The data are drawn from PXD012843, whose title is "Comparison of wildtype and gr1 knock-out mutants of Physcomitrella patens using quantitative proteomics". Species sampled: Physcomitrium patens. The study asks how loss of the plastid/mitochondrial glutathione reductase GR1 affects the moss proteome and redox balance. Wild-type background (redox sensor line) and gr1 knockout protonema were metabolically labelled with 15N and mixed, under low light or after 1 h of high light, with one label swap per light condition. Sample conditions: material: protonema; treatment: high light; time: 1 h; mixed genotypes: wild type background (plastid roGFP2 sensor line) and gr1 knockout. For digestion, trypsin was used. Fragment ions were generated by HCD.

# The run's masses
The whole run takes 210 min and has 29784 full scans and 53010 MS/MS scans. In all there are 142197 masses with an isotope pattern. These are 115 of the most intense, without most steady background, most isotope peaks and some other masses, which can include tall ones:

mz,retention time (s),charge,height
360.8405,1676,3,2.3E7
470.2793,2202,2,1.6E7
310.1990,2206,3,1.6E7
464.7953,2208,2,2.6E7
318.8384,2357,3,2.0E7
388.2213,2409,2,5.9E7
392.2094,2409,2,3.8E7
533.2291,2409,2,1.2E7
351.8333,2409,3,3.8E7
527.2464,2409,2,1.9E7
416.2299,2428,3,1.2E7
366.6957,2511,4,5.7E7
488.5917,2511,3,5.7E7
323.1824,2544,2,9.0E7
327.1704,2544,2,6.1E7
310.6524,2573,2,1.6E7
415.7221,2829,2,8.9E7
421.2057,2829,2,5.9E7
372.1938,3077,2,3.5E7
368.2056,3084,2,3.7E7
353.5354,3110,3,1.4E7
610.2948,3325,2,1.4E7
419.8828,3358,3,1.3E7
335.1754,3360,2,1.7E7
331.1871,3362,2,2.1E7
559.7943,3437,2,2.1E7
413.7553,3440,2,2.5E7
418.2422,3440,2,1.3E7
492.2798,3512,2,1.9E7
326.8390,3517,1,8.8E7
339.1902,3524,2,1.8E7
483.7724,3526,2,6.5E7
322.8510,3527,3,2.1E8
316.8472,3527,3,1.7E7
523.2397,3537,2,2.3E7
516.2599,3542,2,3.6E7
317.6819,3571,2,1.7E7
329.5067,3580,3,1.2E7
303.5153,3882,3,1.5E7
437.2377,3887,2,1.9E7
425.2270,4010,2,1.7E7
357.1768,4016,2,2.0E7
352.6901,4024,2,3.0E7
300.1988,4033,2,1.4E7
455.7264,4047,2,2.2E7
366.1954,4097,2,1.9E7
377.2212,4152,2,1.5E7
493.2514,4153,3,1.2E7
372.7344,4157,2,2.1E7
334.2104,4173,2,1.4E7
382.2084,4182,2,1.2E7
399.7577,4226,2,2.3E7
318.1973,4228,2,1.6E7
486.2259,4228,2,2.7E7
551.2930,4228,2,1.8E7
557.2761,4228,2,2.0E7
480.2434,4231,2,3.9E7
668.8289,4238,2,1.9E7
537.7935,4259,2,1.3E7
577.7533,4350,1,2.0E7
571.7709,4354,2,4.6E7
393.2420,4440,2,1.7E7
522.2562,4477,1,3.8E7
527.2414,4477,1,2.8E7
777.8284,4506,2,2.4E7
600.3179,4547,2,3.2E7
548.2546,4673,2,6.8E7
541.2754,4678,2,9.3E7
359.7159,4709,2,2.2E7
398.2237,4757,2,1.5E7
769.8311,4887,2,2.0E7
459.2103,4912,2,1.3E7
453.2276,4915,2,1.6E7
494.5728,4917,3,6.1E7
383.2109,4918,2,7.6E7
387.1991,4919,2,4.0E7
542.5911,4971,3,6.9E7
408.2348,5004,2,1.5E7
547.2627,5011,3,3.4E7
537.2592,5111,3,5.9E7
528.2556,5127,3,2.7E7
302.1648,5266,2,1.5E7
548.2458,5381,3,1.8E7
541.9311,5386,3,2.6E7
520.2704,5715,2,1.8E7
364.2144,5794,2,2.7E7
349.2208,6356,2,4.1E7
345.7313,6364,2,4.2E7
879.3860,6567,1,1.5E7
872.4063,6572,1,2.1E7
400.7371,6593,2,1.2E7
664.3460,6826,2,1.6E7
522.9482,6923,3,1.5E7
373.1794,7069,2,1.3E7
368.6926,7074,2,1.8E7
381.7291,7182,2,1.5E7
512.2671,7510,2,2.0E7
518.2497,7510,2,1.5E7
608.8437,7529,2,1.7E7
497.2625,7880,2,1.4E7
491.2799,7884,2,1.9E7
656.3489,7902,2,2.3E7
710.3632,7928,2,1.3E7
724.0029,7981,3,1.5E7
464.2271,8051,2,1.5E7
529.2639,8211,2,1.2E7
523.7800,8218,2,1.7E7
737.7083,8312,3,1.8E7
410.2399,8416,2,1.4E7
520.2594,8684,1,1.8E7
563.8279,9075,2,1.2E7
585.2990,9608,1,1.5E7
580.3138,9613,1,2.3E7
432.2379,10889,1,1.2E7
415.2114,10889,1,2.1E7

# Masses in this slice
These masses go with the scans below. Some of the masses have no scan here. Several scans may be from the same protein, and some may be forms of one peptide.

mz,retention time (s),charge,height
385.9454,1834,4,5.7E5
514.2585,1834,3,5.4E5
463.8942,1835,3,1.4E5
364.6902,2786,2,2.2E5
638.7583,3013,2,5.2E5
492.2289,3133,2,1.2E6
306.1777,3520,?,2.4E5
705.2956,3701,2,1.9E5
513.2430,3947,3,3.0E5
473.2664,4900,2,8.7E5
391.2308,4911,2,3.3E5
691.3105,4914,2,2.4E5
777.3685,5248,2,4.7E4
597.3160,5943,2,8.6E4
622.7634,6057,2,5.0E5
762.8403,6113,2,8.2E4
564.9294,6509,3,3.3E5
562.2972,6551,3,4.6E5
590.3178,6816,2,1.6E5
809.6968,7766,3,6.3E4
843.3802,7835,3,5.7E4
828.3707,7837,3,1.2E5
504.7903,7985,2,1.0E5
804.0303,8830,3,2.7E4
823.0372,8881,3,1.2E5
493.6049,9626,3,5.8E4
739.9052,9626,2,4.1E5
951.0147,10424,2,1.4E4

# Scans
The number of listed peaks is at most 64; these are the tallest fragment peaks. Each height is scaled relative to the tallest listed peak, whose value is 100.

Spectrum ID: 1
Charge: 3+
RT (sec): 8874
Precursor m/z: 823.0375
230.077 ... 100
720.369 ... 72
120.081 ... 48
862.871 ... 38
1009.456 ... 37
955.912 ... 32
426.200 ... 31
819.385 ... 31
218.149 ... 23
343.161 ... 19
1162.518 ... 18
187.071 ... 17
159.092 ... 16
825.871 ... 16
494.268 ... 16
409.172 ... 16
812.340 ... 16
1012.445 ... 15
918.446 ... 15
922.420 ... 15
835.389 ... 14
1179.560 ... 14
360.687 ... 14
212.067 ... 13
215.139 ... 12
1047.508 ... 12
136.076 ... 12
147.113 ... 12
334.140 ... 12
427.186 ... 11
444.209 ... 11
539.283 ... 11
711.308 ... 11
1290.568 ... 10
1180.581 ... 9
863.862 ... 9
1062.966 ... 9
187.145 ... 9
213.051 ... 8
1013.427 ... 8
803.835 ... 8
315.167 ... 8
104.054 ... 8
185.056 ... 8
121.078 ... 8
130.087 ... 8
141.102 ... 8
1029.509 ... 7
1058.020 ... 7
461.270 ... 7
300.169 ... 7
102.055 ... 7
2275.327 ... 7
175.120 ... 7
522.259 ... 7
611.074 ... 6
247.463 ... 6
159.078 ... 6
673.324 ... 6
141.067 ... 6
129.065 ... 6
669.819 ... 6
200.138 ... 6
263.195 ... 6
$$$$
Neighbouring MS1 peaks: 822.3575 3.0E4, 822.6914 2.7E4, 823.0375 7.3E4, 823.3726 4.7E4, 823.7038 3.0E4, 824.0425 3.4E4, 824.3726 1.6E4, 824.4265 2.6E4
Proposed sequence: DNLTLWTSDMQDEVGADDKDAK (99%)
Fragment ions: 102.055 Imm-E | 104.054 Imm-M | 129.065 internal-GA | 130.087 y1-NH3 | 147.113 y1 | 159.092 Imm-W | 187.071 internal-AD | 187.145 internal-LT-CO | 200.138 y2-H2O | 212.067 b2-H2O | 213.051 b2-NH3 | 215.139 internal-LT | 218.149 y2 | 230.077 b2 | 300.169 internal-LW | 315.167 a3 | 343.161 b3 | 426.200 b4-H2O | 427.186 b4-NH3 | 444.209 b4 | 461.270 y4 | 539.283 b5-H2O | 673.324 y6-H2O | 711.308 y13 2+ | 803.835 y15-NH3 2+ | 812.340 y15 2+ | 819.385 y8 | 862.871 y16 2+ | 918.446 y9 | 955.912 y17 2+ | 1012.445 y18 2+ | 1047.508 y10 | 1062.966 y19 2+ | 1162.518 y11 | 1290.568 y12

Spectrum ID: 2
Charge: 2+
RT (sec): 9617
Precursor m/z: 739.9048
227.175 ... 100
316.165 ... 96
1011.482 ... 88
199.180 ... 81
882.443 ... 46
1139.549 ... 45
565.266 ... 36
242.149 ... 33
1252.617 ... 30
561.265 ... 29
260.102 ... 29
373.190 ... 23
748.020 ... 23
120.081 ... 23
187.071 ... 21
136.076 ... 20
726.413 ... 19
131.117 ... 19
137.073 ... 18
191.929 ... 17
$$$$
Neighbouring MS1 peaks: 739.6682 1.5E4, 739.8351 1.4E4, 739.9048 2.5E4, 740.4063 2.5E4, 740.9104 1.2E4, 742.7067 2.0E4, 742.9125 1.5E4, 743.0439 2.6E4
Proposed sequence: ILLQEGFIENFR (90%)
Fragment ions: 120.081 Imm-F | 187.071 internal-EG | 199.180 a2 | 227.175 b2 | 242.149 internal-LQ | 561.265 y9-H2O 2+ | 565.266 y4 | 882.443 y7 | 1011.482 y8 | 1139.549 y9 | 1252.617 y10

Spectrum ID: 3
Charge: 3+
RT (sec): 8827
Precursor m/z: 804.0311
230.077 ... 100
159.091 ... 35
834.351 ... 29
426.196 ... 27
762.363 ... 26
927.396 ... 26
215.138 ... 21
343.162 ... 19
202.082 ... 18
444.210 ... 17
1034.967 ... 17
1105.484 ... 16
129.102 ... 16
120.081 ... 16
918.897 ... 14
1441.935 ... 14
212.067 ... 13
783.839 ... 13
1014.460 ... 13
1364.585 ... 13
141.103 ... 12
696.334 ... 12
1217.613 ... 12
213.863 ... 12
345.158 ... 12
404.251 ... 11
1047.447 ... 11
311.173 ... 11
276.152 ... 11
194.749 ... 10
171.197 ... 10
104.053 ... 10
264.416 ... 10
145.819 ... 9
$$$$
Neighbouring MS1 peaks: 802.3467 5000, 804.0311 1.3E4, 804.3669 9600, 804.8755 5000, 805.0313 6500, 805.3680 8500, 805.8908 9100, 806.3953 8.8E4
Proposed sequence: DNLTLWTSDMQDEVGADDKEK (99%)
Fragment ions: 104.053 Imm-M | 129.102 y1-H2O | 159.091 Imm-W | 202.082 a2 | 212.067 b2-H2O | 215.138 internal-LT | 230.077 b2 | 276.152 y2 | 343.162 b3 | 404.251 y3 | 426.196 b4-H2O | 444.210 b4 | 762.363 y7 | 783.839 y14 2+ | 834.351 y15 2+ | 918.897 y16-NH3 2+ | 927.396 y16 2+ | 1105.484 y10 | 1364.585 y12

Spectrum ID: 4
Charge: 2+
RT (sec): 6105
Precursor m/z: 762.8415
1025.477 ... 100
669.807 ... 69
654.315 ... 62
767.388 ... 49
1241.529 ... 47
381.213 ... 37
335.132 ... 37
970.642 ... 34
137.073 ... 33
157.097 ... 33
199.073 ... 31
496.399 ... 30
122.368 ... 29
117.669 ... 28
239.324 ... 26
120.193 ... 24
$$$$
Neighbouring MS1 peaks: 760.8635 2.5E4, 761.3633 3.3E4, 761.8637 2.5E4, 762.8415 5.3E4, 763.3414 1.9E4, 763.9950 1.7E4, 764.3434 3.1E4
Proposed sequence: EGPSEEEIDSASFK (90%)
Fragment ions: 381.213 y3 | 654.315 y6 | 669.807 y12 2+ | 767.388 y7 | 1025.477 y9 | 1241.529 y11

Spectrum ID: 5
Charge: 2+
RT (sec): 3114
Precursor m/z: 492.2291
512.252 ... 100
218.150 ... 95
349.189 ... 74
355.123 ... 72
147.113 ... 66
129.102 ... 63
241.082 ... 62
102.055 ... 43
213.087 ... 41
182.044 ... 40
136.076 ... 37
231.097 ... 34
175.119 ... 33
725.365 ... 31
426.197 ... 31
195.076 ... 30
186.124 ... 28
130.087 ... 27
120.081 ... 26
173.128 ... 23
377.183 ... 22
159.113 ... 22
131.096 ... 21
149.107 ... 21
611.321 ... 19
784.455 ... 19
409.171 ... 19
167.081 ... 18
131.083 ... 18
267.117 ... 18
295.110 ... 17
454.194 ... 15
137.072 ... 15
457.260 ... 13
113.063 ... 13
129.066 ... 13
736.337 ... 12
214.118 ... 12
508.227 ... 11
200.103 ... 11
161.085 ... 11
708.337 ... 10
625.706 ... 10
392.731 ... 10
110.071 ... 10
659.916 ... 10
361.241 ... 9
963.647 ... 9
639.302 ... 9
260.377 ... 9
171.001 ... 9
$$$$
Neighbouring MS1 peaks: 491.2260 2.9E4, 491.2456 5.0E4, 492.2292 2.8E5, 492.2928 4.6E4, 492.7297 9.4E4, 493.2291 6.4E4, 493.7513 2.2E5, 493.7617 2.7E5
Proposed sequence: EENVYMAK (99%)
Fragment ions: 102.055 a1 | 129.102 y1-H2O | 130.087 y1-NH3 | 136.076 Imm-Y | 147.113 y1 | 186.124 internal-NV-CO | 214.118 internal-NV | 218.150 y2 | 231.097 a2 | 241.082 b2-H2O | 267.117 internal-YM-CO | 295.110 internal-YM | 349.189 y3 | 355.123 b3-H2O | 377.183 internal-NVY | 454.194 b4-H2O | 512.252 y4 | 611.321 y5 | 708.337 y6-NH3 | 725.365 y6

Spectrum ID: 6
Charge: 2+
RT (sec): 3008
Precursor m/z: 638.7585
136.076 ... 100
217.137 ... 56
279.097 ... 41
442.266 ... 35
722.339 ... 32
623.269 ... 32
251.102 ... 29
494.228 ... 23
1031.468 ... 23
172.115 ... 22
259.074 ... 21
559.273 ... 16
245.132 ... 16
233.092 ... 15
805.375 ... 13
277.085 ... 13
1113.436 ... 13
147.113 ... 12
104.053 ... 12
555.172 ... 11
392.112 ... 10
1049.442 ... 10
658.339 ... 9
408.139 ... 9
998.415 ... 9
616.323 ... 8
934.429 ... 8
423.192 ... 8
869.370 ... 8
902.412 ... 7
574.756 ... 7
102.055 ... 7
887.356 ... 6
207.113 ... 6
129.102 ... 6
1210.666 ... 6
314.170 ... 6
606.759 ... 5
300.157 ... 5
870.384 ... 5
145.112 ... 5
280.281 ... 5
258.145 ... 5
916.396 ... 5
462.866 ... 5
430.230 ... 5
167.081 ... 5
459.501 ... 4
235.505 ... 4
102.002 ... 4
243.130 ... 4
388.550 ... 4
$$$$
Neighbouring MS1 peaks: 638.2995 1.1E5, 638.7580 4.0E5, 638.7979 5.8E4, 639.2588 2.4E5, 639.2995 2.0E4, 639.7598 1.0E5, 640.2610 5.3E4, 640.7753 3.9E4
Proposed sequence: YDEM[Oxidation]VEAM[Oxidation]EK (99%)
Fragment ions: 102.055 Imm-E | 104.053 Imm-M | 129.102 y1-H2O | 136.076 Imm-Y | 147.113 y1 | 251.102 a2 | 258.145 y2-H2O | 259.074 internal-EM[Oxidation]-H2O | 277.085 internal-EM[Oxidation] | 279.097 b2 | 300.157 internal-VEA | 392.112 internal-DEM[Oxidation] | 408.139 b3 | 423.192 y3 | 430.230 y4-CH4SO | 494.228 y4 | 555.172 b4 | 559.273 y5-CH4SO | 606.759 prec-CH4SO 2+ | 623.269 y5 | 658.339 y6-CH4SO | 722.339 y6 | 805.375 y7-CH4SO | 869.370 y7 | 998.415 y8 | 1049.442 y9-CH4SO | 1113.436 y9

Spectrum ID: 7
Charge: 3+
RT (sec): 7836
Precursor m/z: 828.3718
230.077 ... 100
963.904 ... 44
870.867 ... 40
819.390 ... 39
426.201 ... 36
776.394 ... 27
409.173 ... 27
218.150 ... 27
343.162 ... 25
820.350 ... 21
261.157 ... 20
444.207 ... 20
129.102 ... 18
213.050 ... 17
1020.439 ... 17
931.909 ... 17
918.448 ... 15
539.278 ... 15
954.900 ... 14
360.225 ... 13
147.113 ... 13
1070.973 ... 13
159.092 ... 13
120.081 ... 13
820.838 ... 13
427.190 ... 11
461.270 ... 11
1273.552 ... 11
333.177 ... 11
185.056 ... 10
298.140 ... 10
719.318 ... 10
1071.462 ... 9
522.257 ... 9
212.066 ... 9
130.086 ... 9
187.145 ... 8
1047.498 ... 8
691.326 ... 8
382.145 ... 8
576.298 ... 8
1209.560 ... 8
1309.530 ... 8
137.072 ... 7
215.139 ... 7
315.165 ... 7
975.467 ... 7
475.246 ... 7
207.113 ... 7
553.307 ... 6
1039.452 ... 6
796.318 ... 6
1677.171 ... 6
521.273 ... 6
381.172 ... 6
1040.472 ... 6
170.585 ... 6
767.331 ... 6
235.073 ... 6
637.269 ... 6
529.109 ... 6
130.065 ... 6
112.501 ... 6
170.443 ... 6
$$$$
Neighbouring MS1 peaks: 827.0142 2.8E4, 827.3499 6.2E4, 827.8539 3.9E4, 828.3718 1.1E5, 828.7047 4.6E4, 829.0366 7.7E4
Relative to scan 1, this peptide measures about 16.00 Da heavier. Shared peaks include that scan's b3, b4, y1, y2, y4, y8, y9 and y10. Moved by the same mass, divided by the ion's charge: that scan's y13 2+ to 719.318, y15 2+ to 820.350, y16 2+ to 870.867, y17 2+ to 963.904, y18 2+ to 1020.439.
Proposed sequence: DNLTLWTSDM[Oxidation]QDEVGADDKDAK (99%)
Fragment ions: 129.102 y1-H2O | 130.086 y1-NH3 | 147.113 y1 | 159.092 Imm-W | 187.145 internal-LT-CO | 212.066 b2-H2O | 213.050 b2-NH3 | 215.139 internal-LT | 218.150 y2 | 230.077 b2 | 315.165 a3 | 333.177 y3 | 343.162 b3 | 426.201 b4-H2O | 444.207 b4 | 461.270 y4 | 539.278 b5-H2O | 576.298 y5 | 691.326 y6 | 719.318 y13 2+ | 819.390 y8 | 820.350 y15 2+ | 870.867 y16 2+ | 918.448 y9 | 931.909 y17-CH4SO 2+ | 954.900 y17-H2O 2+ | 963.904 y17 2+ | 1020.439 y18 2+ | 1047.498 y10 | 1070.973 y19 2+ | 1273.552 y12-NH3

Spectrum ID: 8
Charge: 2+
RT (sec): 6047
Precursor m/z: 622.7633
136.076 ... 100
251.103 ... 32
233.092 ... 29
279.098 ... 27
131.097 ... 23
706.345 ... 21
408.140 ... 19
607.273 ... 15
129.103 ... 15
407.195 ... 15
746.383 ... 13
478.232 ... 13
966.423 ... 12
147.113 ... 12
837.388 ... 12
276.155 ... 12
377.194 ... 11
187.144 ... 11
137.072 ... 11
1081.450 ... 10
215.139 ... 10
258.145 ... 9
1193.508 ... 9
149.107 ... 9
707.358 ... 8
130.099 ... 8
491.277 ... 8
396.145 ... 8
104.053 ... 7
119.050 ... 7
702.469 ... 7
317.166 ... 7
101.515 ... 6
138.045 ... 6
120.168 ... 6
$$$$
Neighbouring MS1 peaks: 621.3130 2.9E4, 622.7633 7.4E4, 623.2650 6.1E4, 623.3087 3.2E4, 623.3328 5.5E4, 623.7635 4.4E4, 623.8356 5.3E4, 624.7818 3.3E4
Compared with scan 6, the neutral mass is about 31.99 Da lighter. The peaks in common include scan 6's b2, b3 and y1. Moved by the same mass: scan 6's y7 to 837.388, y8 to 966.423, y9 to 1081.450.
Proposed sequence: YDEMVEAMEK (99%)
Fragment ions: 104.053 Imm-M | 129.103 y1-H2O | 136.076 Imm-Y | 147.113 y1 | 251.103 a2 | 258.145 y2-H2O | 276.155 y2 | 279.098 b2 | 407.195 y3 | 408.140 b3 | 478.232 y4 | 607.273 y5 | 706.345 y6 | 837.388 y7 | 966.423 y8 | 1081.450 y9

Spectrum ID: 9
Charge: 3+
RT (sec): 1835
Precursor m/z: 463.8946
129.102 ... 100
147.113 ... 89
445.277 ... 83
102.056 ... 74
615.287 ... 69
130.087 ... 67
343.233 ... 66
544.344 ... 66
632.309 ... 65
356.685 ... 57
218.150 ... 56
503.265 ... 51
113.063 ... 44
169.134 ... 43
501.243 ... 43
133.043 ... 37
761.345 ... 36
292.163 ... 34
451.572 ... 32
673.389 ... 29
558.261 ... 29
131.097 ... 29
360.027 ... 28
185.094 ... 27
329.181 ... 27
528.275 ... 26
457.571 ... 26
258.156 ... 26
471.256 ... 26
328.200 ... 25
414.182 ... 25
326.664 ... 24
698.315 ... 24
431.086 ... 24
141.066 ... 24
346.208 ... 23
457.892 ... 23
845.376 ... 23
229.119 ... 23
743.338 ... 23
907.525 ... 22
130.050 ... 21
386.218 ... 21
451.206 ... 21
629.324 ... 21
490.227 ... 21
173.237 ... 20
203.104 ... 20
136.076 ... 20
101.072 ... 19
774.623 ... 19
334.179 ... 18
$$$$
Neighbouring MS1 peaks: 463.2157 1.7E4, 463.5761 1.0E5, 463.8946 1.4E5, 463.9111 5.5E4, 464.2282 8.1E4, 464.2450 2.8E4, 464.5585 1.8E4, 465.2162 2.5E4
Proposed sequence: KAEAAGTEEC[Carbamidomethyl]PVK (99%)
Fragment ions: 102.056 Imm-E | 129.102 y1-H2O | 130.087 y1-NH3 | 133.043 Imm-C(cam) | 147.113 y1 | 329.181 b3 | 343.233 y3 | 451.206 y8-H2O 2+ | 457.892 prec-H2O 3+ | 471.256 b5 | 503.265 y4 | 528.275 b6 | 615.287 y5-NH3 | 629.324 b7 | 632.309 y5 | 743.338 y6-H2O | 761.345 y6 | 845.376 y7-NH3

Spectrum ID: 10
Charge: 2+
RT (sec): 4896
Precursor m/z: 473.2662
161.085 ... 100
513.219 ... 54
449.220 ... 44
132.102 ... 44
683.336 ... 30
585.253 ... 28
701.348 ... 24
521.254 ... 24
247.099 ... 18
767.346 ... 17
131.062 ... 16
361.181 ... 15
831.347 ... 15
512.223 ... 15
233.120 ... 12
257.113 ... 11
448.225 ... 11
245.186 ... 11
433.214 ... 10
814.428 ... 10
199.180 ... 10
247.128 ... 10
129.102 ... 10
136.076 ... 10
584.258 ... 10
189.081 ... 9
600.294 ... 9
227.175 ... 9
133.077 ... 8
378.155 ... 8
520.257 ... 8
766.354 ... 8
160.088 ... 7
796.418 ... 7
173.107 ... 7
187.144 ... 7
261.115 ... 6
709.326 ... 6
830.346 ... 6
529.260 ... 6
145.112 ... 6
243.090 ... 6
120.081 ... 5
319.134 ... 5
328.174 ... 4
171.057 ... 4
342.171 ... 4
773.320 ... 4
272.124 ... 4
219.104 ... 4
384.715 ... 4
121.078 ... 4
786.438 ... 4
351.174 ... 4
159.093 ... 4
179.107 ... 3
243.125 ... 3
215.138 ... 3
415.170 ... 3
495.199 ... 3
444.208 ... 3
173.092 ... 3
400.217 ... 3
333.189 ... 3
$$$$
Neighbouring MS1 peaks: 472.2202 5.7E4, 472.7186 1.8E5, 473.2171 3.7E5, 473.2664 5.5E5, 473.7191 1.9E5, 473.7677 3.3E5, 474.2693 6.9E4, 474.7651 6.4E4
Proposed sequence: KEAAEATLL (99%)
Fragment ions: 132.102 y1 | 227.175 y2-H2O | 245.186 y2 | 342.171 b7-H2O 2+ | 351.174 b7 2+ | 400.217 b4 | 529.260 b5 | 600.294 b6 | 683.336 b7-H2O | 701.348 b7 | 786.438 a8 | 796.418 b8-H2O | 814.428 b8

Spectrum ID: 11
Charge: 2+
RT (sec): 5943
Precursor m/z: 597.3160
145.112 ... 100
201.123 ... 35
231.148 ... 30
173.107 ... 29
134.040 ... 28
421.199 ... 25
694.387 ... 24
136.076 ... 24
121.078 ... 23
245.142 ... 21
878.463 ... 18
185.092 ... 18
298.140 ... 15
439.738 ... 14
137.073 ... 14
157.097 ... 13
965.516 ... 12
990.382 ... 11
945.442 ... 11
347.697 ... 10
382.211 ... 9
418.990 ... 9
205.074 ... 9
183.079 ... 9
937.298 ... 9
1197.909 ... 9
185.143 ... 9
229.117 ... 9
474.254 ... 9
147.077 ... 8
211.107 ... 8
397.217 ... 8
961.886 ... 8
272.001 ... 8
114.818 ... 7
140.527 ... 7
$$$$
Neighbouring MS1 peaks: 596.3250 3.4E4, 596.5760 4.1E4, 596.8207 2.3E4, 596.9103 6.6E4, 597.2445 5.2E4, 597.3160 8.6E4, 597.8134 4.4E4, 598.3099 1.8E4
Proposed sequence: EVSPSPSLHIQ (99%)
Fragment ions: 147.077 y1 | 201.123 a2 | 211.107 b2-H2O | 229.117 b2 | 298.140 b3-H2O | 347.697 y6 2+ | 382.211 y7-H2O 2+ | 397.217 y3 | 439.738 y8 2+ | 474.254 y9-H2O 2+ | 694.387 y6 | 878.463 y8 | 965.516 y9

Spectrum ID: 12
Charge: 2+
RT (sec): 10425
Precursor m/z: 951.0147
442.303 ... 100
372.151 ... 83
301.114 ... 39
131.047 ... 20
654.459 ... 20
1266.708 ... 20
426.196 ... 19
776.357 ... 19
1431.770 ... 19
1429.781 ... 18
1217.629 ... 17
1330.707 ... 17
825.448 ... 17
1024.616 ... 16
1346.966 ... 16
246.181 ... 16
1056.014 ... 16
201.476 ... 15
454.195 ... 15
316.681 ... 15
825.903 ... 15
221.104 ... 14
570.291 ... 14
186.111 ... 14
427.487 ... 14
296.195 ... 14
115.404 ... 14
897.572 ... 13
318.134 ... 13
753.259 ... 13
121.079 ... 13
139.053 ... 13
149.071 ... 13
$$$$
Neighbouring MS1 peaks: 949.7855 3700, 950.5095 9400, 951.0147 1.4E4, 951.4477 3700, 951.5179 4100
Proposed sequence: DANAVVLEM[Oxidation]ASEVLPVVK via the M+1 peak (90%)
Fragment ions: 246.181 y2 | 296.195 internal-PVV | 301.114 b3 | 372.151 b4 | 442.303 y4 | 454.195 b5-NH3 | 570.291 b6 | 654.459 y6 | 1217.629 y11 | 1330.707 y12 | 1429.781 y13

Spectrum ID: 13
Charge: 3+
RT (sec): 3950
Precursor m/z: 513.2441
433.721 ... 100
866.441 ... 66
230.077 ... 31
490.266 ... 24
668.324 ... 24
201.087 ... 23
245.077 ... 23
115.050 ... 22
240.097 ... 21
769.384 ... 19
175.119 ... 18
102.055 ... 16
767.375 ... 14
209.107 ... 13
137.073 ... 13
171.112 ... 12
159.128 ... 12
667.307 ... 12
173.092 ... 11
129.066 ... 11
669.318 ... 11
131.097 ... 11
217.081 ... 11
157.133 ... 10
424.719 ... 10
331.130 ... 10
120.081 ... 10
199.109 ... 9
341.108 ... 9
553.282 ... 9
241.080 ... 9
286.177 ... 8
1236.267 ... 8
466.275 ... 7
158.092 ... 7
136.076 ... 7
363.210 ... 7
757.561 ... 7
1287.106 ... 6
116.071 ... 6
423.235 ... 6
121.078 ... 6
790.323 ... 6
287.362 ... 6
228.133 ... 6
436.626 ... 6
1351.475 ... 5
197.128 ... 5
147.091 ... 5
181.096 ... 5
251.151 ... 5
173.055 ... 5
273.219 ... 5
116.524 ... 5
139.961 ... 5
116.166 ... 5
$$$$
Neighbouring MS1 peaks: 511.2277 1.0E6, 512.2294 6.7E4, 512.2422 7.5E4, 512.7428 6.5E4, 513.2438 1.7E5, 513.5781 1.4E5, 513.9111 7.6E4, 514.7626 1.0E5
Proposed sequence: GGDEEALPTSDYKR (99%)
Fragment ions: 102.055 Imm-E | 115.050 b2 | 136.076 Imm-Y | 158.092 y1-NH3 | 171.112 internal-PT-CO | 173.055 internal-GD | 173.092 internal-EA-CO | 175.119 y1 | 181.096 internal-PT-H2O | 199.109 internal-PT | 201.087 internal-EA | 217.081 internal-DE-CO | 230.077 b3 | 245.077 internal-DE | 341.108 b4-H2O | 424.719 y7-H2O 2+ | 433.721 y7 2+ | 466.275 y3 | 490.266 y8 2+ | 668.324 y5 | 769.384 y6 | 866.441 y7

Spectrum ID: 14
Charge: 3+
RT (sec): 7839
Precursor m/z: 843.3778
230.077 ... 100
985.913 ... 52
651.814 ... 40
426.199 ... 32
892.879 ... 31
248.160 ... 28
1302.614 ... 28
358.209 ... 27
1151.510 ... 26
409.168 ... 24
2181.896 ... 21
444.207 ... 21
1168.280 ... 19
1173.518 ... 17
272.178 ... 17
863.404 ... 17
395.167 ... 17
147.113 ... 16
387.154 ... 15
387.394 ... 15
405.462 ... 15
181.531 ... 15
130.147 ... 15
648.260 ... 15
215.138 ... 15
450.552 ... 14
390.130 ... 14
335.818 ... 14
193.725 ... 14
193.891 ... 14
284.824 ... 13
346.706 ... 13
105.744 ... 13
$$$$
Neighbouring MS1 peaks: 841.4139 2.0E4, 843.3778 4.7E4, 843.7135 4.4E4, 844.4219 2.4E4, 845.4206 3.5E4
Proposed sequence: DNLTLWTSDM[Oxidation]QDEVGAEDKDTK via the M+1 peak (90%)
Fragment ions: 147.113 y1 | 230.077 b2 | 248.160 y2 | 426.199 b4-H2O | 444.207 b4 | 863.404 y8 | 892.879 y16 2+ | 985.913 y17 2+

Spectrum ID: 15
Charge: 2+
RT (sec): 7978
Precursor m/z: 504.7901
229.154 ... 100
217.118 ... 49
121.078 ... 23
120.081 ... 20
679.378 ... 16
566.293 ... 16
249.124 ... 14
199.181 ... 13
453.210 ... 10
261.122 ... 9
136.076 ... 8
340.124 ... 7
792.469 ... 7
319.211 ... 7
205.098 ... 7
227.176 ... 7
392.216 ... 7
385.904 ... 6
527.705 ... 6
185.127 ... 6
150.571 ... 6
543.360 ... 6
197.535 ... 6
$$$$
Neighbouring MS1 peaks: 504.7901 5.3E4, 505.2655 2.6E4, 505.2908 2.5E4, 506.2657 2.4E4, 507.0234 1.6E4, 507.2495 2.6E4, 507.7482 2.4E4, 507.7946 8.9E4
Proposed sequence: LLDSHLIPT (98%)
Fragment ions: 199.181 a2 | 217.118 y2 | 227.176 b2 | 340.124 internal-DSH | 453.210 internal-LDSH | 566.293 b5 | 679.378 b6 | 792.469 b7

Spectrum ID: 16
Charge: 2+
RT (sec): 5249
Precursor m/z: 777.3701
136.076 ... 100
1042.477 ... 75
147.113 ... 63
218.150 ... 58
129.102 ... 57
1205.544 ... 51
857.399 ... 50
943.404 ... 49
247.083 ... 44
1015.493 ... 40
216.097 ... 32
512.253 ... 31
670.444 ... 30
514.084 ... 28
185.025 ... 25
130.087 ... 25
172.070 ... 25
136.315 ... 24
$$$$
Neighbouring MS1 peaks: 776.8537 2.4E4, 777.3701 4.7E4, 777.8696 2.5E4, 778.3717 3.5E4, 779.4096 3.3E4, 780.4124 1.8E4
Compared with scan 5, this peptide measures about 570.28 Da heavier. The peaks in common include scan 5's y1, y2 and y4.
Proposed sequence: [Acetyl]-ATEAREENVYMAK (90%)
Fragment ions: 129.102 y1-H2O | 130.087 y1-NH3 | 136.076 Imm-Y | 147.113 y1 | 218.150 y2 | 512.253 y4 | 943.404 b8 | 1042.477 b9 | 1205.544 b10

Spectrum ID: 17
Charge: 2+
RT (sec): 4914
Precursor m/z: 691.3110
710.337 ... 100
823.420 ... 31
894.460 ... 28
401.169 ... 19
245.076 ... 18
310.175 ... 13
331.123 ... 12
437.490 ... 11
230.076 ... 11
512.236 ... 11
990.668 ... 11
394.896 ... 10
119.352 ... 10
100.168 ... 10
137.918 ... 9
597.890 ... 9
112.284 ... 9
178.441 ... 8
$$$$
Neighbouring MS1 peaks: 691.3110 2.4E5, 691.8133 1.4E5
Compared with scan 13, the neutral mass is about 156.10 Da lighter. Shared peaks include that scan's b3. Shifted by that mass: that scan's y3 to 310.175 (y2 here), y7 to 710.337 (y6 here).
Proposed sequence: GGDEEALPTSDYK (99%)
Fragment ions: 230.076 b3 | 245.076 internal-DE | 310.175 y2 | 401.169 internal-PTSD | 512.236 y4 | 710.337 y6 | 823.420 y7 | 894.460 y8

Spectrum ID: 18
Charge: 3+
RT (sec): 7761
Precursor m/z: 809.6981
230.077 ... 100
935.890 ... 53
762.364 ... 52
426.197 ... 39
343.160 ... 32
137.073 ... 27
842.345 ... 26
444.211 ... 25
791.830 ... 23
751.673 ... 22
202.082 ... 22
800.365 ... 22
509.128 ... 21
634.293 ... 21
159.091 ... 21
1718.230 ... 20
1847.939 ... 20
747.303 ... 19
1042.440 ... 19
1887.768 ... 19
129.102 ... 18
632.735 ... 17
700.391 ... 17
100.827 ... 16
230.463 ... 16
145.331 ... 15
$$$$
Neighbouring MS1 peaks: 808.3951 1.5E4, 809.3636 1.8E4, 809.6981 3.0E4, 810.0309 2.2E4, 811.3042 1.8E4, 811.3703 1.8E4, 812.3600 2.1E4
Proposed sequence: DNLTLWTSDM[Oxidation]QDEVGADDKEK via the M+1 peak (90%)
Fragment ions: 129.102 y1-H2O | 159.091 Imm-W | 202.082 a2 | 230.077 b2 | 343.160 b3 | 426.197 b4-H2O | 444.211 b4 | 634.293 y5 | 762.364 y7 | 791.830 y14 2+ | 842.345 y15 2+ | 1042.440 y18 2+

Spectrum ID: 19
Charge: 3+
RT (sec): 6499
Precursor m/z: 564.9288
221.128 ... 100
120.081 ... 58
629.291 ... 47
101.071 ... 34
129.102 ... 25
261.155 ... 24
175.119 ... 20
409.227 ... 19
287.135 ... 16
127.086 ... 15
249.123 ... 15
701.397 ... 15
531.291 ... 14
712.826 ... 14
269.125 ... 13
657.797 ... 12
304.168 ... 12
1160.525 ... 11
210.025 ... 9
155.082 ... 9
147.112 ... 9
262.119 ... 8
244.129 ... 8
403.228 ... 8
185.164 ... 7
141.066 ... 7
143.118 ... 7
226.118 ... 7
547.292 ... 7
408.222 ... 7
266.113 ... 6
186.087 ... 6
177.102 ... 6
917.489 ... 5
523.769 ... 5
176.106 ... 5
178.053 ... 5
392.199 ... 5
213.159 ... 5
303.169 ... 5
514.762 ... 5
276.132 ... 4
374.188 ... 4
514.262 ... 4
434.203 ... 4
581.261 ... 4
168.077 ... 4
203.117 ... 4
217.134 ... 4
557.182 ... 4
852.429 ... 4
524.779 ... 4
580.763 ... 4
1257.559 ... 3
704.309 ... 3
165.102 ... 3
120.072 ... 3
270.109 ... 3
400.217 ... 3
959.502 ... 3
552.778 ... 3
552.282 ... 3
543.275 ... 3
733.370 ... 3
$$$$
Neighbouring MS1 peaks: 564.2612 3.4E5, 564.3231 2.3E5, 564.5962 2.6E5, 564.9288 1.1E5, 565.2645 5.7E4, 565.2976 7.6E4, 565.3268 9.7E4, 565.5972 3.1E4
Proposed sequence: unknown

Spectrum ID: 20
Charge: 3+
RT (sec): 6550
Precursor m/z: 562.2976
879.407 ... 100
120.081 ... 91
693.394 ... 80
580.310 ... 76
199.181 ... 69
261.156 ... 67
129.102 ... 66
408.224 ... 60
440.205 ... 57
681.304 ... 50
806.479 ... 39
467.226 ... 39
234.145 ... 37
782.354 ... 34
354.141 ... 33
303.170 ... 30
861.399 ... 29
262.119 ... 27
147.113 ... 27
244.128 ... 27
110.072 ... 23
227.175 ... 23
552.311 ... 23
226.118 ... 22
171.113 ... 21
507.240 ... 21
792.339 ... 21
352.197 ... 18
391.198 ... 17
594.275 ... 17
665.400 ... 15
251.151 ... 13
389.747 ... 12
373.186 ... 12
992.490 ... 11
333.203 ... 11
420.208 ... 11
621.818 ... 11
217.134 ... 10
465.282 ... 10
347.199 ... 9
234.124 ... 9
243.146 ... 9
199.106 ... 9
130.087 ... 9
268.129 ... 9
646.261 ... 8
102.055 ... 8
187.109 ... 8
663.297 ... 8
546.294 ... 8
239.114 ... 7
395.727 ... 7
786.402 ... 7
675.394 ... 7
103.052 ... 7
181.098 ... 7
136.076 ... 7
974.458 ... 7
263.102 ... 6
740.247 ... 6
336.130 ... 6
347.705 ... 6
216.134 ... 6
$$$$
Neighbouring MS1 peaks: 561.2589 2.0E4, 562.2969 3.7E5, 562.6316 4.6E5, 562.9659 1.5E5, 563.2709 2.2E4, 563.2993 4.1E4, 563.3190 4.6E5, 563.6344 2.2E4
Proposed sequence: LLDTHLIPTSSSGESK (99%)
Fragment ions: 102.055 Imm-E | 110.072 Imm-H | 129.102 y1-H2O | 130.087 y1-NH3 | 147.113 y1 | 171.113 internal-PT-CO | 181.098 internal-PT-H2O | 199.106 internal-PT | 199.181 a2 | 216.134 y2-H2O | 227.175 b2 | 234.145 y2 | 239.114 internal-TH | 251.151 internal-HL | 336.130 internal-DTH-H2O | 347.199 b6 2+ | 352.197 internal-THL | 354.141 internal-DTH | 420.208 y4 | 440.205 y9 2+ | 465.282 internal-THLI | 467.226 internal-LDTH | 507.240 y5 | 552.311 a5 | 580.310 b5 | 594.275 y6 | 621.818 y12 2+ | 663.297 y7-H2O | 665.400 a6 | 681.304 y7 | 693.394 b6 | 782.354 y8 | 786.402 y15 2+ | 806.479 b7 | 861.399 y9-H2O | 879.407 y9 | 992.490 y10

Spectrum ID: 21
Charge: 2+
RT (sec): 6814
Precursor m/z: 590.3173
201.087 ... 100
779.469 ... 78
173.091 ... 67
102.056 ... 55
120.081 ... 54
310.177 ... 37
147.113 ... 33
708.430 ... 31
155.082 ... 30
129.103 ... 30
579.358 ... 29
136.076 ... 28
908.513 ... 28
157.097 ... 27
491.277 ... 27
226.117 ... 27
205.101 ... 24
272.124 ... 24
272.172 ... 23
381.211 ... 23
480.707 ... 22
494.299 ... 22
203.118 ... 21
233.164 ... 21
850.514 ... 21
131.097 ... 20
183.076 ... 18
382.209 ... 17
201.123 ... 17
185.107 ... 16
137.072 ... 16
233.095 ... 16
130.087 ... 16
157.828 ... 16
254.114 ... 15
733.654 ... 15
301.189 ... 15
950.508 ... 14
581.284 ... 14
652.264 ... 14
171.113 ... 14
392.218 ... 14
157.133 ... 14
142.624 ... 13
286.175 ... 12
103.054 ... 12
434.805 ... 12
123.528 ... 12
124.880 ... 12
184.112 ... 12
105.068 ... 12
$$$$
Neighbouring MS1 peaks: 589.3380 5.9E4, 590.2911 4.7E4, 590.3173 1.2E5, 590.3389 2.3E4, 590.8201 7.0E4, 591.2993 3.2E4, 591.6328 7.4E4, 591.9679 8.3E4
Proposed sequence: EAAEATLLAYK (99%)
Fragment ions: 102.056 a1 | 129.103 y1-H2O | 130.087 y1-NH3 | 136.076 Imm-Y | 147.113 y1 | 173.091 a2 | 183.076 b2-H2O | 201.087 b2 | 254.114 b3-H2O | 272.124 b3 | 286.175 internal-ATL | 310.177 y2 | 381.211 y3 | 494.299 y4 | 708.430 y6 | 779.469 y7 | 908.513 y8

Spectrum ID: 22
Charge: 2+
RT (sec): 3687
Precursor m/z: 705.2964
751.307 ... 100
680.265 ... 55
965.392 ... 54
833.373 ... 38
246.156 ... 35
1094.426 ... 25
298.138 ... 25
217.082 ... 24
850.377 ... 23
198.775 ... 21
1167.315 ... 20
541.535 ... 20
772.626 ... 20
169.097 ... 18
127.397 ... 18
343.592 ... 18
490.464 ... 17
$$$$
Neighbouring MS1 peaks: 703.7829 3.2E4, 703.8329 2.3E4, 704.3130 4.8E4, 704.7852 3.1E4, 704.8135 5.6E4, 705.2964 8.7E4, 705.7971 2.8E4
Proposed sequence: VSEEDVASC[Carbamidomethyl]EER (90%)
Fragment ions: 169.097 b2-H2O | 217.082 internal-SE | 298.138 b3-H2O | 680.265 y5 | 751.307 y6 | 850.377 y7 | 965.392 y8 | 1094.426 y9

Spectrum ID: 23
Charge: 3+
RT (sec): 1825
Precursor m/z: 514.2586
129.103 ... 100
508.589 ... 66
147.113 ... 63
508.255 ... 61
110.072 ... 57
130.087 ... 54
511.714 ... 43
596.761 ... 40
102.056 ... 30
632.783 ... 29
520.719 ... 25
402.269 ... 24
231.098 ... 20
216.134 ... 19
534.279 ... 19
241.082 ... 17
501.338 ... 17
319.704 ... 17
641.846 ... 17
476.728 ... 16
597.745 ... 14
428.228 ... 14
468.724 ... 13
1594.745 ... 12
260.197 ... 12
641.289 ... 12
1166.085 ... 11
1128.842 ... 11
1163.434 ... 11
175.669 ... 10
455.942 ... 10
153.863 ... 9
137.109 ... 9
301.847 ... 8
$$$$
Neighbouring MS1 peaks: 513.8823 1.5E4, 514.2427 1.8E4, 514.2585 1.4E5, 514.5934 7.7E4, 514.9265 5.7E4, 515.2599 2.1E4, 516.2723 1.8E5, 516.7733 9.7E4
Proposed sequence: EESKGNEEHVAAIK (99%)
Fragment ions: 102.056 a1 | 110.072 Imm-H | 129.103 y1-H2O | 130.087 y1-NH3 | 147.113 y1 | 216.134 internal-SK | 231.098 a2 | 241.082 b2-H2O | 260.197 y2 | 319.704 y6 2+ | 402.269 y4 | 428.228 y12 3+ | 501.338 y5 | 508.255 prec-H2O 3+ | 508.589 prec-NH3 3+ | 511.714 b9-H2O 2+ | 520.719 b9 2+ | 534.279 y10 2+ | 596.761 b11-H2O 2+ | 632.783 b12-NH3 2+ | 641.289 b12 2+ | 641.846 y12 2+

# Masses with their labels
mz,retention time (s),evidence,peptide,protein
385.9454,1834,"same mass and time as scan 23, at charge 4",EESKGNEEHVAAIK,14-3-3 domain-containing protein (A9SYH4)
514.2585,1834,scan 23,EESKGNEEHVAAIK,14-3-3 domain-containing protein (A9SYH4)
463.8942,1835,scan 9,KAEAAGTEEC[Carbamidomethyl]PVK,S1 motif domain-containing protein (A0A2K1KWW6)
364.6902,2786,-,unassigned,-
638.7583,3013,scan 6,YDEM[Oxidation]VEAM[Oxidation]EK,14-3-3 domain-containing protein (A9SYH4)
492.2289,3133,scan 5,EENVYMAK,14-3-3 domain-containing protein (A9SYH4)
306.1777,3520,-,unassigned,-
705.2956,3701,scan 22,VSEEDVASC[Carbamidomethyl]EER,S1 motif domain-containing protein (A0A2K1KWW6)
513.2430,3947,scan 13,GGDEEALPTSDYKR,"Maltose excess protein 1-like, chloroplastic (A0A2K1KG93)"
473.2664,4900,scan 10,KEAAEATLL,14-3-3 domain-containing protein (A9SYH4)
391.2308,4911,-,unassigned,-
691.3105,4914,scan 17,GGDEEALPTSDYK,"Maltose excess protein 1-like, chloroplastic (A0A2K1KG93)"
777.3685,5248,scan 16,[Acetyl]-ATEAREENVYMAK,14-3-3 domain-containing protein (A9SYH4)
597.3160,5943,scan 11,EVSPSPSLHIQ,Uncharacterized protein (A0A2K1IUH4)
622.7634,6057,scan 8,YDEMVEAMEK,14-3-3 domain-containing protein (A9SYH4)
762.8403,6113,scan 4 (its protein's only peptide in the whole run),EGPSEEEIDSASFK,Saccharopine dehydrogenase NADP binding domain-containing protein (A0A2K1KCV0) (rests on one peptide)
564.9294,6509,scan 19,unassigned,-
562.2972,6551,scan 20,LLDTHLIPTSSSGESK,a variant or close relative of 14-3-3 domain-containing protein (A9SYH4)
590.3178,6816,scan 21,EAAEATLLAYK,14-3-3 domain-containing protein (A9SYH4)
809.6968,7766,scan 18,DNLTLWTSDM[Oxidation]QDEVGADDKEK via the M+1 peak,a variant or close relative of 14-3-3 domain-containing protein (A9SYH4)
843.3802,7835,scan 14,DNLTLWTSDM[Oxidation]QDEVGAEDKDTK via the M+1 peak,a variant or close relative of 14-3-3 domain-containing protein (A9SYH4)
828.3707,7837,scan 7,DNLTLWTSDM[Oxidation]QDEVGADDKDAK,14-3-3 domain-containing protein (A9SYH4)
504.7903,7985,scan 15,LLDSHLIPT,14-3-3 domain-containing protein (A9SYH4)
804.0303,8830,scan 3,DNLTLWTSDMQDEVGADDKEK,a variant or close relative of 14-3-3 domain-containing protein (A9SYH4)
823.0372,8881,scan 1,DNLTLWTSDMQDEVGADDKDAK,14-3-3 domain-containing protein (A9SYH4)
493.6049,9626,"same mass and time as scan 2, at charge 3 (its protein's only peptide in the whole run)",ILLQEGFIENFR,rps8 (rests on one peptide)
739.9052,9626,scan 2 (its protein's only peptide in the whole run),ILLQEGFIENFR,rps8 (rests on one peptide)
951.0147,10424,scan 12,DANAVVLEM[Oxidation]ASEVLPVVK via the M+1 peak,Uncharacterized protein (A0A2K1IUH4)

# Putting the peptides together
- Scans 1, 3, 5, 6, 7, 8, 10, 14, 15, 16, 18, 20, 21 and 23: 11 peptides of 14-3-3 domain-containing protein (LOC112276004, A9SYH4) or of its close relatives.
- Scans 9 and 22: 2 peptides of S1 motif domain-containing protein (LOC112280420, A0A2K1KWW6). These scans cover residues 90-101 and 225-237 of its 336 residues.
- Scans 11 and 12: 2 peptides of Uncharacterized protein (LOC112273282, A0A2K1IUH4). These scans cover residues 436-446 and 533-550 of its 742 residues.
- Scans 13 and 17: 2 peptides of Maltose excess protein 1-like, chloroplastic (LOC112283555, A0A2K1KG93). These scans cover residues 97-110 of its 427 residues.